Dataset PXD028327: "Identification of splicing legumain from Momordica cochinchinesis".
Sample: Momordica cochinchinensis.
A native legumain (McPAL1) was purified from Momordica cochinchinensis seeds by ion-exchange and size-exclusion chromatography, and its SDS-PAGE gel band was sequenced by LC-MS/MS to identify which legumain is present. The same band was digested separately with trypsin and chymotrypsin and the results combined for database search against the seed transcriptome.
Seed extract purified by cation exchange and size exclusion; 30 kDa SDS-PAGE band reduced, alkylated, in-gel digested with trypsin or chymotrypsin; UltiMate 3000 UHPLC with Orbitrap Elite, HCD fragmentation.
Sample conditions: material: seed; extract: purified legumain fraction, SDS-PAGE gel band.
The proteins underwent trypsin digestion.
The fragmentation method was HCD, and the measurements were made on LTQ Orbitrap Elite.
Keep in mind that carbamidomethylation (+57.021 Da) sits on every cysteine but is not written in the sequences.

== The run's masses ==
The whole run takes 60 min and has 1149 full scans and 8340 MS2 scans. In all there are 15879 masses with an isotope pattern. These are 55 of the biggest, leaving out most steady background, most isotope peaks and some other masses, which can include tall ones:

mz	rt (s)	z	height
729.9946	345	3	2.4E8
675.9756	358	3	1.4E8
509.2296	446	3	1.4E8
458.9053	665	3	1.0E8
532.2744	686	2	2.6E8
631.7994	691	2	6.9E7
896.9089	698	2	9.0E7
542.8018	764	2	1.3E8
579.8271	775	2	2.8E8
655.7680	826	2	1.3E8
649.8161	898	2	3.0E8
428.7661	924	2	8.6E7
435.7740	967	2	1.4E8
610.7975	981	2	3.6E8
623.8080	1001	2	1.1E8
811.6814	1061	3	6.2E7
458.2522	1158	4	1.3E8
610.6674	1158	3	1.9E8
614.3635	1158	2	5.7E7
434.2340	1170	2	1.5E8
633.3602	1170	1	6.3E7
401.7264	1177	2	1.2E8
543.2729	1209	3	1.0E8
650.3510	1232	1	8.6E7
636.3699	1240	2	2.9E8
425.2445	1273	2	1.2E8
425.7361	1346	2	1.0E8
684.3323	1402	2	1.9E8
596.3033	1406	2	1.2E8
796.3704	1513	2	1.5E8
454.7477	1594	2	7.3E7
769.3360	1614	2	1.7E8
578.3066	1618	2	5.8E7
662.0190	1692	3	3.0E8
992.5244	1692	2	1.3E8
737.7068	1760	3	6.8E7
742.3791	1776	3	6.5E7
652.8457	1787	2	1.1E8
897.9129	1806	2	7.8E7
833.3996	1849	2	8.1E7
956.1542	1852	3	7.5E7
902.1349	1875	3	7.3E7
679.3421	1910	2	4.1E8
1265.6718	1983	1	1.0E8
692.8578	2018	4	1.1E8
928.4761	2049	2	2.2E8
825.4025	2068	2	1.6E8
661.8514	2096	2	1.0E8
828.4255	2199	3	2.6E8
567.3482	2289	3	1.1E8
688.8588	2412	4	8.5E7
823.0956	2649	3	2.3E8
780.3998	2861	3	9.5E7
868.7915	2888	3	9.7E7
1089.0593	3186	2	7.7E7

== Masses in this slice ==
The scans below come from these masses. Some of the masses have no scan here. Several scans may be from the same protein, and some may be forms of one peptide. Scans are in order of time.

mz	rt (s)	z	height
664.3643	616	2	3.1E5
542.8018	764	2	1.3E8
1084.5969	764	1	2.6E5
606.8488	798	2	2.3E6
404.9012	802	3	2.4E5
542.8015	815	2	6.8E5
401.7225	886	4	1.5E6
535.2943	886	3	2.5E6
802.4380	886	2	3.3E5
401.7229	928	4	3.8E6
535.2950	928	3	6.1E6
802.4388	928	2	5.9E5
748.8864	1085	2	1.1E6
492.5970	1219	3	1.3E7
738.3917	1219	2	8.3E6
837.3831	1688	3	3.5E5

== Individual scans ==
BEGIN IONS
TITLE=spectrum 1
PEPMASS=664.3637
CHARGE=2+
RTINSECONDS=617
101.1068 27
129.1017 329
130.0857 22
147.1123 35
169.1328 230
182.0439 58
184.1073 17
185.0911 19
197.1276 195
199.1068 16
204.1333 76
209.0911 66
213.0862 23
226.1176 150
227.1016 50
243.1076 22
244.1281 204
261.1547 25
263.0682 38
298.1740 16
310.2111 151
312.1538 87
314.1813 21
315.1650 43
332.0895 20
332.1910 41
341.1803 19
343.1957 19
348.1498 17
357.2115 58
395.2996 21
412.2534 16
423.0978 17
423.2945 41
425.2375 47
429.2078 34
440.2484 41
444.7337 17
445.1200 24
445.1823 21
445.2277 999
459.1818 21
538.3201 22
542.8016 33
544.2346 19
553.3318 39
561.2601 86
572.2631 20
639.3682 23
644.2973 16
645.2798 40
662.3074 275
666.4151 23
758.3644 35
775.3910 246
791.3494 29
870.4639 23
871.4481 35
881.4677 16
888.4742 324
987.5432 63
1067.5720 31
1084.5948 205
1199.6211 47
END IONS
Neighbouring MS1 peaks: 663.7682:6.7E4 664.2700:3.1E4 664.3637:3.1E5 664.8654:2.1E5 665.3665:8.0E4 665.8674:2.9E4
Peptide: KDPVLLTDNQGK [near certain]
Protein: rRNA N-glycosylase (LOC111023563, A0A6J1DRD7, Momordica charantia)
Assignments: y1-H2O+ (129.10), y8+ (888.47), y6+ (662.31), y7+ (775.39), internal PV-CO (169.13), y10+ (1084.59), b2+ (244.13), internal PV (197.13), internal PVL (310.21), b2-H2O+ (226.12), internal DPV (312.15), y5+ (561.26), y2+ (204.13), y9+ (987.54), b2-NH3+ (227.10), internal DPVL (425.24), y11+ (1199.62), y3-NH3+ (315.17), y3+ (332.19), b4+ (440.25), internal PVLL (423.29), y6-NH3+ (645.28), b5+ (553.33), y7-NH3+ (758.36), y1+ (147.11), y8-NH3+ (871.45), y4-NH3+ (429.21), y10++ (542.80), y10-NH3+ (1067.57), a1+ (101.11), b6+ (666.42), internal DP (213.09), internal PVLLTD (639.37), y8-H2O+ (870.46), y1-NH3+ (130.09), internal NQ (243.11), y3-H2O+ (314.18), internal TDNQ (459.18), internal DP-CO (185.09), y5-NH3+ (544.23), b3+ (341.18), a4+ (412.25), y6-H2O+ (644.30)

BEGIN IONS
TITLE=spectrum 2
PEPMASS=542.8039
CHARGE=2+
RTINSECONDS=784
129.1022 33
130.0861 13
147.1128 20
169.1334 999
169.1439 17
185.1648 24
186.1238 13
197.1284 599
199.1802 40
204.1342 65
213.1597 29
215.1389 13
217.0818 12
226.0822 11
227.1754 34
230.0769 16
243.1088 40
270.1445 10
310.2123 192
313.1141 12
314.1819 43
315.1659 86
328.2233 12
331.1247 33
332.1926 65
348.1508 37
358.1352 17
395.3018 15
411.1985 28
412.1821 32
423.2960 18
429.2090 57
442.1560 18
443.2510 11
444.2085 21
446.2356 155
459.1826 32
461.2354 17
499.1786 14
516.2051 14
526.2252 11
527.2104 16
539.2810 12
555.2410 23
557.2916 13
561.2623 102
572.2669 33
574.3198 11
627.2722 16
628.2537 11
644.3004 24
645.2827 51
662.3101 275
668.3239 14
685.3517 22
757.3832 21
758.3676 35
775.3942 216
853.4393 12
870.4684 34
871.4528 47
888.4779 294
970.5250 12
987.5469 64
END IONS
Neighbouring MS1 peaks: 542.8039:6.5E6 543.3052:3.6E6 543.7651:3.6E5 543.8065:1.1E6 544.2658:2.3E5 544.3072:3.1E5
Relative to scan 1, this peptide measures about 243.12 Da lighter. Recurring here: scan 1's y1+, y2+, y3+, y5+, y6+, y7+, y8+ and y9+. Moved by the same mass: scan 1's b4+ to 197.13 (b2+ here), b5+ to 310.21 (b3+ here), b6+ to 423.30 (b4+ here).
Peptide: PVLLTDNQGK [near certain]
Protein: rRNA N-glycosylase (LOC111023563, A0A6J1DRD7, Momordica charantia)
Assignments: a2+ (169.13), b2+ (197.13), y8+ (888.48), y6+ (662.31), y7+ (775.39), b3+ (310.21), y4+ (446.24), y5+ (561.26), y3-NH3+ (315.17), y3+ (332.19), y2+ (204.13), y9+ (987.55), y4-NH3+ (429.21), y6-NH3+ (645.28), y8-NH3+ (871.45), y3-H2O+ (314.18), internal LL-CO (199.18), internal NQ (243.11), y7-NH3+ (758.37), internal LL (227.18), y8-H2O+ (870.47), y1-H2O+ (129.10), internal TDN (331.12), internal TDNQ (459.18), internal VL (213.16), internal VL-CO (185.16), y6-H2O+ (644.30), internal LTDN (444.21), y7-H2O+ (757.38), y1+ (147.11), b4+ (423.30), internal DNQ (358.14), internal DN (230.08), a4+ (395.30), y2-H2O+ (186.12), internal LT (215.14), y1-NH3+ (130.09), internal TD (217.08), y9-NH3+ (970.53), internal LLT (328.22), internal TDN-H2O (313.11), internal LLTD (443.25)

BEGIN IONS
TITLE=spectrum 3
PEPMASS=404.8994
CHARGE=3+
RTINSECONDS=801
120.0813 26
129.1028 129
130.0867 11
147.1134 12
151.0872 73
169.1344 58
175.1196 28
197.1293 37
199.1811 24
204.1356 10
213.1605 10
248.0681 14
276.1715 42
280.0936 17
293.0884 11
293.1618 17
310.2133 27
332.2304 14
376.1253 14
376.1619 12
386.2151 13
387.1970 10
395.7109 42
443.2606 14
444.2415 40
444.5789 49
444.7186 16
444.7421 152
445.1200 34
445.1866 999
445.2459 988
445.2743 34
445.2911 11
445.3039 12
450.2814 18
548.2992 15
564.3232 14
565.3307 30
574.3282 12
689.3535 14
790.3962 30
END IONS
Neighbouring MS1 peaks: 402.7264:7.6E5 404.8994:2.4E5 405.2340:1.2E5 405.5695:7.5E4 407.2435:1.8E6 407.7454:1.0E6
Compared with scan 2, this peptide measures about 128.08 Da heavier. Recurring here: that scan's b2+, b3+ and y1+. Moved by the same mass: that scan's y4+ to 574.33 (y5+ here), y5+ to 689.35 (y6+ here), y6+ to 790.40 (y7+ here).
Peptide: PVLLTDNQGKK [very likely]
Protein: rRNA N-glycosylase (LOC111023563, A0A6J1DRD7, Momordica charantia)
Assignments: y1-H2O+ (129.10), a2+ (169.13), y7++ (395.71), b2+ (197.13), y7+ (790.40), b3+ (310.21), y3+ (332.23), y4-NH3+ (443.26), y6+ (689.35), y1+ (147.11), y5+ (574.33), y1-NH3+ (130.09), y7-NH3++ (387.20)

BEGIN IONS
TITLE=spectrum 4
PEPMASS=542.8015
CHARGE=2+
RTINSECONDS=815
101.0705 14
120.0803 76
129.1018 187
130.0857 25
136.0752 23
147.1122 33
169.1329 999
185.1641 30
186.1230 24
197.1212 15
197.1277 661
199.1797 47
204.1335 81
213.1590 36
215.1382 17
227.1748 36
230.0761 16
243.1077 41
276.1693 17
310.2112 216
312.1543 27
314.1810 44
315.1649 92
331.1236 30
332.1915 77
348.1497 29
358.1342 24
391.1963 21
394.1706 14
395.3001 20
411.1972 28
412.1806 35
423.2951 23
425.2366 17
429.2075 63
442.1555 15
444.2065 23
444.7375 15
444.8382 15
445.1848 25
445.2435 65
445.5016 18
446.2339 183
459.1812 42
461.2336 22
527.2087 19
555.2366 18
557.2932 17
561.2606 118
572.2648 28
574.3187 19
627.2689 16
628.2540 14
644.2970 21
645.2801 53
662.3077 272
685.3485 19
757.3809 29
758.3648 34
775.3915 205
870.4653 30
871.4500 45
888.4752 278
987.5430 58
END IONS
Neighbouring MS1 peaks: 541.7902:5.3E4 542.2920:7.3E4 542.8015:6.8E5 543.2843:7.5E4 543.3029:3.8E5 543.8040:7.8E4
Same precursor as scan 2. Shared peaks include scan 2's y2+, y3+, y4+, y5+, y6+, y7+, y8+ and y9+.
Peptide: PVLLTDNQGK [near certain]
Protein: rRNA N-glycosylase (LOC111023563, A0A6J1DRD7, Momordica charantia)
Assignments: a2+ (169.13), b2+ (197.13), y8+ (888.48), y6+ (662.31), b3+ (310.21), y7+ (775.39), y1-H2O+ (129.10), y4+ (446.23), y5+ (561.26), y3-NH3+ (315.16), y2+ (204.13), y3+ (332.19), y4-NH3+ (429.21), y9+ (987.54), y6-NH3+ (645.28), internal LL-CO (199.18), y8-NH3+ (871.45), y3-H2O+ (314.18), internal TDNQ (459.18), internal NQ (243.11), internal LL (227.17), internal VL (213.16), y7-NH3+ (758.36), y1+ (147.11), y8-H2O+ (870.47), internal VL-CO (185.16), internal TDN (331.12), y7-H2O+ (757.38), y1-NH3+ (130.09), y2-H2O+ (186.12), internal DNQ (358.13), internal LTDN (444.21), b4+ (423.30), y6-H2O+ (644.30), a4+ (395.30), internal LT (215.14), internal DN (230.08), y8++ (444.74), Q immonium (101.07)

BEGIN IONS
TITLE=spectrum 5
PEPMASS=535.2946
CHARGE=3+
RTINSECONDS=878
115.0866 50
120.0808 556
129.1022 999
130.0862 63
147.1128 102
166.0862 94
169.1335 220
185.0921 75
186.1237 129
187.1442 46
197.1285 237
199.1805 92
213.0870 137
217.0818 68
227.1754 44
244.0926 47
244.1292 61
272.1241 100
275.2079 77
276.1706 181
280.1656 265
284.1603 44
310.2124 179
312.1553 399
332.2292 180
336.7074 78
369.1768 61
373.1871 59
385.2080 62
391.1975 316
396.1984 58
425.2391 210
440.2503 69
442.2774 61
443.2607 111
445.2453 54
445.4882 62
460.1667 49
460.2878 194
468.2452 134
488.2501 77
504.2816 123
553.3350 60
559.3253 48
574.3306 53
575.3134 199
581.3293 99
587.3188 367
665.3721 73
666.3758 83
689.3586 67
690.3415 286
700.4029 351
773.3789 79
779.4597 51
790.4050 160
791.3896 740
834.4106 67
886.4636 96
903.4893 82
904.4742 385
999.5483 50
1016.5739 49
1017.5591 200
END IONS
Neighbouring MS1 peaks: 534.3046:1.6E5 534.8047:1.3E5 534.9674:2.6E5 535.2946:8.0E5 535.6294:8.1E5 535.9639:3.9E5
Peptide: FKDPVLLTDN[Deamidated]QGKK [near certain]
Protein: rRNA N-glycosylase (LOC111023563, A0A6J1DRD7, Momordica charantia)
Assignments: y1-H2O+ (129.10), y7+ (791.39), F immonium (120.08), internal DPV (312.16), y8+ (904.47), b5+ (587.32), b6+ (700.40), b3+ (391.20), y6+ (690.34), internal PV (197.13), internal PV-CO (169.13), internal DPVL (425.24), y9+ (1017.56), y5+ (575.31), y4+ (460.29), b2+ (276.17), y3+ (332.23), internal PVL (310.21), internal DP (213.09), internal GK (186.12), y4-NH3+ (443.26), y1+ (147.11), y8-H2O+ (886.46), internal LL-CO (199.18), y7-H2O+ (773.38), y2+ (275.21), b4+ (488.25), internal DP-CO (185.09), internal KDPV (440.25), internal TD (217.08), y1-NH3+ (130.09), internal KD (244.13), y4-H2O+ (442.28), b3-H2O+ (373.19), y7++ (396.20), y9-H2O+ (999.55), internal TDN[Deamidated]Q (460.17), a5+ (559.33), internal N[Deamidated]Q (244.09), internal LL (227.18)

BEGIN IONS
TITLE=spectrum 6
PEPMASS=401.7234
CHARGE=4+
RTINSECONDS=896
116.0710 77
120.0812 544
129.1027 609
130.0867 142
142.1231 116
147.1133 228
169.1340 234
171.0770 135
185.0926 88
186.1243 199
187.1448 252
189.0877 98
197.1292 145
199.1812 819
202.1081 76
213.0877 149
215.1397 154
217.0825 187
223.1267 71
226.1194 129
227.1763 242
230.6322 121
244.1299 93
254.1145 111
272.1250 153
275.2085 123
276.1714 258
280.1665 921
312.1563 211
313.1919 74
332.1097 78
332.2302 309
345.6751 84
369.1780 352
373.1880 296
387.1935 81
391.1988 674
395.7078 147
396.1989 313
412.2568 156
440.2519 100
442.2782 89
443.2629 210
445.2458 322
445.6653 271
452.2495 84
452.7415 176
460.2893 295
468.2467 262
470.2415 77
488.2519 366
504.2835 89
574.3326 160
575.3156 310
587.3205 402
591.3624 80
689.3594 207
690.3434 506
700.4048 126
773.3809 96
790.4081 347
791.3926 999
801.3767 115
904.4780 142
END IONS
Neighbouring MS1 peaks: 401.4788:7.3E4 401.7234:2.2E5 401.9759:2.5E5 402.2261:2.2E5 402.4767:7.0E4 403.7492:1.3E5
Same neutral mass as scan 5, at another charge and at about the same time. Recurring here: scan 5's y2+, y3+, y4+, y5+, y6+, y7+, y7++ and y8+.
Peptide: FKDPVLLTDN[Deamidated]QGKK [near certain]
Protein: rRNA N-glycosylase (LOC111023563, A0A6J1DRD7, Momordica charantia)
Assignments: y7+ (791.39), internal LL-CO (199.18), b3+ (391.20), y1-H2O+ (129.10), F immonium (120.08), y6+ (690.34), b5+ (587.32), b4+ (488.25), y7++ (396.20), y5+ (575.32), y3+ (332.23), b3-H2O+ (373.19), y4+ (460.29), b2+ (276.17), internal LT-CO (187.14), internal LL (227.18), internal PV-CO (169.13), y1+ (147.11), internal DPV (312.16), y4-NH3+ (443.26), internal GK (186.12), internal TD (217.08), y8++ (452.74), internal LT (215.14), internal DP (213.09), internal PV (197.13), y1-NH3+ (130.09), y8+ (904.48), b6+ (700.40), y2+ (275.21), internal KDPV (440.25), internal TD-CO (189.09), y7-H2O+ (773.38), internal KD (244.13), y4-H2O+ (442.28), internal DP-CO (185.09), y6++ (345.68), y7-H2O++ (387.19), internal TDN[Deamidated] (332.11), b4-H2O+ (470.24)

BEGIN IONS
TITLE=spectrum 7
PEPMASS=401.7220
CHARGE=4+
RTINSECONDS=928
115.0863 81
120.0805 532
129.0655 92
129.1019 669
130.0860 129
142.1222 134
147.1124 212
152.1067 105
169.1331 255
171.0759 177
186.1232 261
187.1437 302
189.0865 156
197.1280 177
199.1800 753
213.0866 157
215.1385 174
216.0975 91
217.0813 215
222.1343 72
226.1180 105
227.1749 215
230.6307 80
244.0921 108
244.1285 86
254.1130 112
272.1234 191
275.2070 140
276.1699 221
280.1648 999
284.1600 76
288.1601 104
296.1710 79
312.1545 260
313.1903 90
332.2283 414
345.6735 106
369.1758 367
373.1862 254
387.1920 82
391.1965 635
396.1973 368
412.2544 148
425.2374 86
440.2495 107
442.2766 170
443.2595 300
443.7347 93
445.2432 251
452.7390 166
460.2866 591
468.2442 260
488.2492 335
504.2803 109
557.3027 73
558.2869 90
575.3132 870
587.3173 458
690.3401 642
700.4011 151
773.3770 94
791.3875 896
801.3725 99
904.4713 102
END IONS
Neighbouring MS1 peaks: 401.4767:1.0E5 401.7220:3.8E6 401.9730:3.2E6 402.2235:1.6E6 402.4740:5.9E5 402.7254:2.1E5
The same neutral mass as scan 5, in a different charge state. Recurring here: that scan's y2+, y3+, y4+, y5+, y6+, y7+, y7++ and y8+.
Peptide: FKDPVLLTDN[Deamidated]QGKK [near certain]
Protein: rRNA N-glycosylase (LOC111023563, A0A6J1DRD7, Momordica charantia)
Assignments: y7+ (791.39), y5+ (575.31), internal LL-CO (199.18), y1-H2O+ (129.10), y6+ (690.34), b3+ (391.20), y4+ (460.29), F immonium (120.08), b5+ (587.32), y3+ (332.23), y7++ (396.20), b4+ (488.25), internal LT-CO (187.14), y4-NH3+ (443.26), internal GK (186.12), internal DPV (312.15), internal PV-CO (169.13), b3-H2O+ (373.19), b2+ (276.17), internal LL (227.17), internal TD (217.08), y1+ (147.11), internal PV (197.13), internal LT (215.14), y4-H2O+ (442.28), y8++ (452.74), internal DP (213.09), internal TD-CO (189.09), b6+ (700.40), y2+ (275.21), y1-NH3+ (130.09), internal N[Deamidated]Q (244.09), internal KDPV (440.25), y6++ (345.67), y5++ (288.16), y8+ (904.47), y7-H2O+ (773.38), y8-H2O++ (443.73), internal N[Deamidated]Q-CO (216.10), y5-NH3+ (558.29), internal DPVL (425.24), internal KD (244.13), y7-H2O++ (387.19), y4-NH3++ (222.13)

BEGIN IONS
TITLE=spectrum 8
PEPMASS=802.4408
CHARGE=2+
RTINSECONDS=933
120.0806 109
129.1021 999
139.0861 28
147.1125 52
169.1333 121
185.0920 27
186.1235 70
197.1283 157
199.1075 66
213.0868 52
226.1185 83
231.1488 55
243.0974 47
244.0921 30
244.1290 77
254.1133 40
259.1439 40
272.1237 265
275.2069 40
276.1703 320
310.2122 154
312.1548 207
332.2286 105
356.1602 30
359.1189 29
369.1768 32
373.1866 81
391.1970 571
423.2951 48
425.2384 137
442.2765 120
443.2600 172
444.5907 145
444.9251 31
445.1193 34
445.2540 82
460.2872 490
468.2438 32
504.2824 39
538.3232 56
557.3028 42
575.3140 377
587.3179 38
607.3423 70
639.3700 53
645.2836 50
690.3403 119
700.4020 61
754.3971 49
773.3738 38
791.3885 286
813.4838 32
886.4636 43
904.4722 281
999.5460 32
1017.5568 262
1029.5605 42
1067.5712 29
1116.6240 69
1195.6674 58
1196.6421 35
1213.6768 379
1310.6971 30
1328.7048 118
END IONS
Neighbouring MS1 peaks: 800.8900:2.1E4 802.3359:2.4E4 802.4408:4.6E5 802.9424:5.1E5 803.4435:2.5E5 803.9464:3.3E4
Same neutral mass as scan 6, in a different charge state. Shared peaks include that scan's y1+, y2+, y3+, y4+, y5+, y6+, y7+ and y8+.
Peptide: FKDPVLLTDN[Deamidated]QGKK [near certain]
Protein: rRNA N-glycosylase (LOC111023563, A0A6J1DRD7, Momordica charantia)
Assignments: y1-H2O+ (129.10), b3+ (391.20), y4+ (460.29), y11+ (1213.68), y5+ (575.31), b2+ (276.17), y7+ (791.39), y8+ (904.47), y9+ (1017.56), internal DPV (312.15), y4-NH3+ (443.26), internal PV (197.13), internal PVL (310.21), internal DPVL (425.24), internal PV-CO (169.13), y4-H2O+ (442.28), y6+ (690.34), y12+ (1328.70), F immonium (120.08), y3+ (332.23), b3-H2O+ (373.19), internal KD (244.13), y11++ (607.34), internal GK (186.12), y10+ (1116.62), b6+ (700.40), y11-H2O+ (1195.67), internal PVLLTD (639.37), y1+ (147.11), internal DP (213.09), internal PVLL (423.30), y8-H2O+ (886.46), b9+ (1029.56), b2-NH3+ (259.14), y2+ (275.21), b5+ (587.32), y7-H2O+ (773.37), y11-NH3+ (1196.64), y9-H2O+ (999.55), b7+ (813.48), internal N[Deamidated]Q (244.09), y12-H2O+ (1310.70), internal DN[Deamidated]Q (359.12), internal DP-CO (185.09)

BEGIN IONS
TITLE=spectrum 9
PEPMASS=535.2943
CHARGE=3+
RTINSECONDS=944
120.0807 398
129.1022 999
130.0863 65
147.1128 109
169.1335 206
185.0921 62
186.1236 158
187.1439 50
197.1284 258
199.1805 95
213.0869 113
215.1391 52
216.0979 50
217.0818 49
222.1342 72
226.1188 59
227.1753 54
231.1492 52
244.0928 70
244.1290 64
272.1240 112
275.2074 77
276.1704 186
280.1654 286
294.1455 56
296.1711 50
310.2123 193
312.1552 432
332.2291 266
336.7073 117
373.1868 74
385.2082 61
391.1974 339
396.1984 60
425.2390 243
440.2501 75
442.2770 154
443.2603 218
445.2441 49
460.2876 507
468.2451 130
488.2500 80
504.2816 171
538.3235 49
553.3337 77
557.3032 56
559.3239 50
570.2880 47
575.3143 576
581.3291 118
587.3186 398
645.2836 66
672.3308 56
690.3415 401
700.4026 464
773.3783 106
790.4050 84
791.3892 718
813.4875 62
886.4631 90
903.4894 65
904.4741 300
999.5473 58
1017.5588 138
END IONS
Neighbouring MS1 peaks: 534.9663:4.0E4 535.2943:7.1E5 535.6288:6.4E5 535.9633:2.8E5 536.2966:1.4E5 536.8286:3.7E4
The same precursor as scan 5. Shared peaks include scan 5's y3+, y4+, y5+, y6+, y7+, y7++, y8+ and y9+.
Peptide: FKDPVLLTDN[Deamidated]QGKK [near certain]
Protein: rRNA N-glycosylase (LOC111023563, A0A6J1DRD7, Momordica charantia)
Assignments: y1-H2O+ (129.10), y7+ (791.39), y5+ (575.31), y4+ (460.29), b6+ (700.40), internal DPV (312.16), y6+ (690.34), F immonium (120.08), b5+ (587.32), b3+ (391.20), y8+ (904.47), y3+ (332.23), internal PV (197.13), internal DPVL (425.24), y4-NH3+ (443.26), internal PV-CO (169.13), internal PVL (310.21), b2+ (276.17), internal GK (186.12), y4-H2O+ (442.28), y9+ (1017.56), internal DP (213.09), y1+ (147.11), y7-H2O+ (773.38), internal LL-CO (199.18), y8-H2O+ (886.46), b4+ (488.25), y2+ (275.21), internal KDPV (440.25), b3-H2O+ (373.19), y4-NH3++ (222.13), internal N[Deamidated]Q (244.09), y1-NH3+ (130.09), internal KD (244.13), b7+ (813.49), internal DP-CO (185.09), y7++ (396.20), y9-H2O+ (999.55), y6-H2O+ (672.33), internal LL (227.18), internal LT (215.14), internal LT-CO (187.14), internal N[Deamidated]Q-CO (216.10), a5+ (559.32), internal TD (217.08), b5-NH3+ (570.29)

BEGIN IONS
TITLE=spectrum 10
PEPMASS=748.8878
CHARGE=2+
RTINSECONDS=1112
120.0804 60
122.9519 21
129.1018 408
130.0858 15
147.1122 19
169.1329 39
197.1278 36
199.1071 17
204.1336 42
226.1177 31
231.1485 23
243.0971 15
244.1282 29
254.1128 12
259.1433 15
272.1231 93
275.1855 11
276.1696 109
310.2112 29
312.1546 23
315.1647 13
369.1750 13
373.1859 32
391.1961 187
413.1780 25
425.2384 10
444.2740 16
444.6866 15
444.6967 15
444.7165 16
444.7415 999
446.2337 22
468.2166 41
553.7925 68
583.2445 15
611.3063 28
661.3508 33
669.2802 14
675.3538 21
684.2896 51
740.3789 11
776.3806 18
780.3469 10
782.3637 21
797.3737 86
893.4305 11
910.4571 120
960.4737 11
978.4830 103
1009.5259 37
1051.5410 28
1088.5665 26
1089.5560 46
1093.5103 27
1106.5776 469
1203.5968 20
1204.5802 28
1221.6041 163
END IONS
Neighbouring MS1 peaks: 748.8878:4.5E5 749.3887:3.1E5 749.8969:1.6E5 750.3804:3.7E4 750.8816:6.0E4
Relative to scan 2, this peptide measures about 412.17 Da heavier. Recurring here: that scan's y1+, y2+ and y4+.
Peptide: FKDPVLLTDNQGK + a sodium ion in place of a proton (+21.982 Da) (site open) [very likely]
Protein: rRNA N-glycosylase (LOC111023563, A0A6J1DRD7, Momordica charantia)
Assignments: y10+ (1106.58), y1-H2O+ (129.10), b3+ (391.20), y11+ (1221.60), y8+ (910.46), b2+ (276.17), y7+ (797.37), y10++ (553.79), F immonium (120.08), y6+ (684.29), y10-NH3+ (1089.56), y2+ (204.13), internal PV-CO (169.13), y9+ (1009.53), internal PV (197.13), internal PVLLTD[Cation:Na] (661.35), b3-H2O+ (373.19), internal KD (244.13), internal PVL (310.21), b9+ (1051.54), y11++ (611.31), y11-NH3+ (1204.58), y10-H2O+ (1088.57), internal DPV (312.15), y4+ (446.23), y12++ (675.35), y11-H2O+ (1203.60), y1+ (147.11), b2-NH3+ (259.14), y1-NH3+ (130.09), y5+ (583.24), y3-NH3+ (315.16), y8-NH3+ (893.43), prec-NH3++ (740.38), internal DPVL (425.24), y7-NH3+ (780.35)

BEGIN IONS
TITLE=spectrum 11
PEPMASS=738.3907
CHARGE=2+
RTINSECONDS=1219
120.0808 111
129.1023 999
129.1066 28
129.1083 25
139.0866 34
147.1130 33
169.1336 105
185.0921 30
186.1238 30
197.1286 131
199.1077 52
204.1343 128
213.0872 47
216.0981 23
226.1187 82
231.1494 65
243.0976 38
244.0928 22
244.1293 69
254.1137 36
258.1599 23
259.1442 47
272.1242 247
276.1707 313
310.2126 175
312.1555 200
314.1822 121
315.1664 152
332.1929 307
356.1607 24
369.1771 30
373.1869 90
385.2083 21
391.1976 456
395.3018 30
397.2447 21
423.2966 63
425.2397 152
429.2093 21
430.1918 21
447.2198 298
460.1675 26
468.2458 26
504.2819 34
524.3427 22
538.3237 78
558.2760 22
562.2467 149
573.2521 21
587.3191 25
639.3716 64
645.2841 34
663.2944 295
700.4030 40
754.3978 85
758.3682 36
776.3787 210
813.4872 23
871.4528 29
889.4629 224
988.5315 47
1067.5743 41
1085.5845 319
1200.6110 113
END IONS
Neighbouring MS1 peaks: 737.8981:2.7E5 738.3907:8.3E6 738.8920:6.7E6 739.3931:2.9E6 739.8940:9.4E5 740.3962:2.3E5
Compared with scan 7, this peptide measures about 128.09 Da lighter. The peaks in common include that scan's b2+, b3+, b5+, b6+ and y1+. Shifted by that mass: that scan's y3+ to 204.13 (y2+ here), y4+ to 332.19 (y3+ here), y5+ to 447.22 (y4+ here), y6+ to 562.25 (y5+ here), y7+ to 663.29 (y6+ here).
Peptide: FKDPVLLTDN[Deamidated]QGK [near certain]
Protein: rRNA N-glycosylase (LOC111023563, A0A6J1DRD7, Momordica charantia)
Assignments: y1-H2O+ (129.10), b3+ (391.20), y10+ (1085.58), b2+ (276.17), y3+ (332.19), y4+ (447.22), y6+ (663.29), y8+ (889.46), y7+ (776.38), internal DPV (312.16), internal PVL (310.21), y3-NH3+ (315.17), internal DPVL (425.24), y5+ (562.25), internal PV (197.13), y2+ (204.13), y3-H2O+ (314.18), y11+ (1200.61), F immonium (120.08), internal PV-CO (169.13), b3-H2O+ (373.19), internal KD (244.13), internal PVLLTD (639.37), internal PVLL (423.30), y9+ (988.53), b2-NH3+ (259.14), internal DP (213.09), y10-H2O+ (1067.57), b6+ (700.40), y7-H2O+ (758.37), y6-H2O+ (645.28), y1+ (147.11), y2-H2O+ (186.12), internal DP-CO (185.09), y8-H2O+ (871.45), internal TDN[Deamidated]Q (460.17), b5+ (587.32), b2-H2O+ (258.16), internal N[Deamidated]Q-CO (216.10), b7+ (813.49), internal N[Deamidated]Q (244.09), internal PVLLT (524.34), y4-NH3+ (430.19), y4-H2O+ (429.21)

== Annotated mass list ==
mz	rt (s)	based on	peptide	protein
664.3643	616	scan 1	KDPVLLTDNQGK	rRNA N-glycosylase (A0A6J1DRD7)
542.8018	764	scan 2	PVLLTDNQGK	rRNA N-glycosylase (A0A6J1DRD7)
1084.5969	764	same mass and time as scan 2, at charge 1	PVLLTDNQGK	rRNA N-glycosylase (A0A6J1DRD7)
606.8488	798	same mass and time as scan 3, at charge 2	PVLLTDNQGKK	rRNA N-glycosylase (A0A6J1DRD7)
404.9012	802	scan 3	PVLLTDNQGKK	rRNA N-glycosylase (A0A6J1DRD7)
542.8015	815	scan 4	PVLLTDNQGK	rRNA N-glycosylase (A0A6J1DRD7)
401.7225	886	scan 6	FKDPVLLTDN[Deamidated]QGKK	rRNA N-glycosylase (A0A6J1DRD7)
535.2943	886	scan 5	FKDPVLLTDN[Deamidated]QGKK	rRNA N-glycosylase (A0A6J1DRD7)
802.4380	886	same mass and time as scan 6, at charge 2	FKDPVLLTDN[Deamidated]QGKK	rRNA N-glycosylase (A0A6J1DRD7)
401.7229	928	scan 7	FKDPVLLTDN[Deamidated]QGKK	rRNA N-glycosylase (A0A6J1DRD7)
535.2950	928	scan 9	FKDPVLLTDN[Deamidated]QGKK	rRNA N-glycosylase (A0A6J1DRD7)
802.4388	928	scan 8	FKDPVLLTDN[Deamidated]QGKK	rRNA N-glycosylase (A0A6J1DRD7)
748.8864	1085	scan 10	FKDPVLLTDNQGK + a sodium ion in place of a proton (+21.982 Da) (site open)	rRNA N-glycosylase (A0A6J1DRD7)
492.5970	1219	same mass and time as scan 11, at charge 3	FKDPVLLTDN[Deamidated]QGK	rRNA N-glycosylase (A0A6J1DRD7)
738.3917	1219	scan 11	FKDPVLLTDN[Deamidated]QGK	rRNA N-glycosylase (A0A6J1DRD7)
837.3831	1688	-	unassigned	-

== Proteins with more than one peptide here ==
- Scans 1, 2, 3, 4, 5, 6, 7, 8, 9, 10 and 11: 5 peptides of rRNA N-glycosylase (LOC111023563, A0A6J1DRD7, Momordica charantia). These scans cover residues 237-250 of its 297 residues.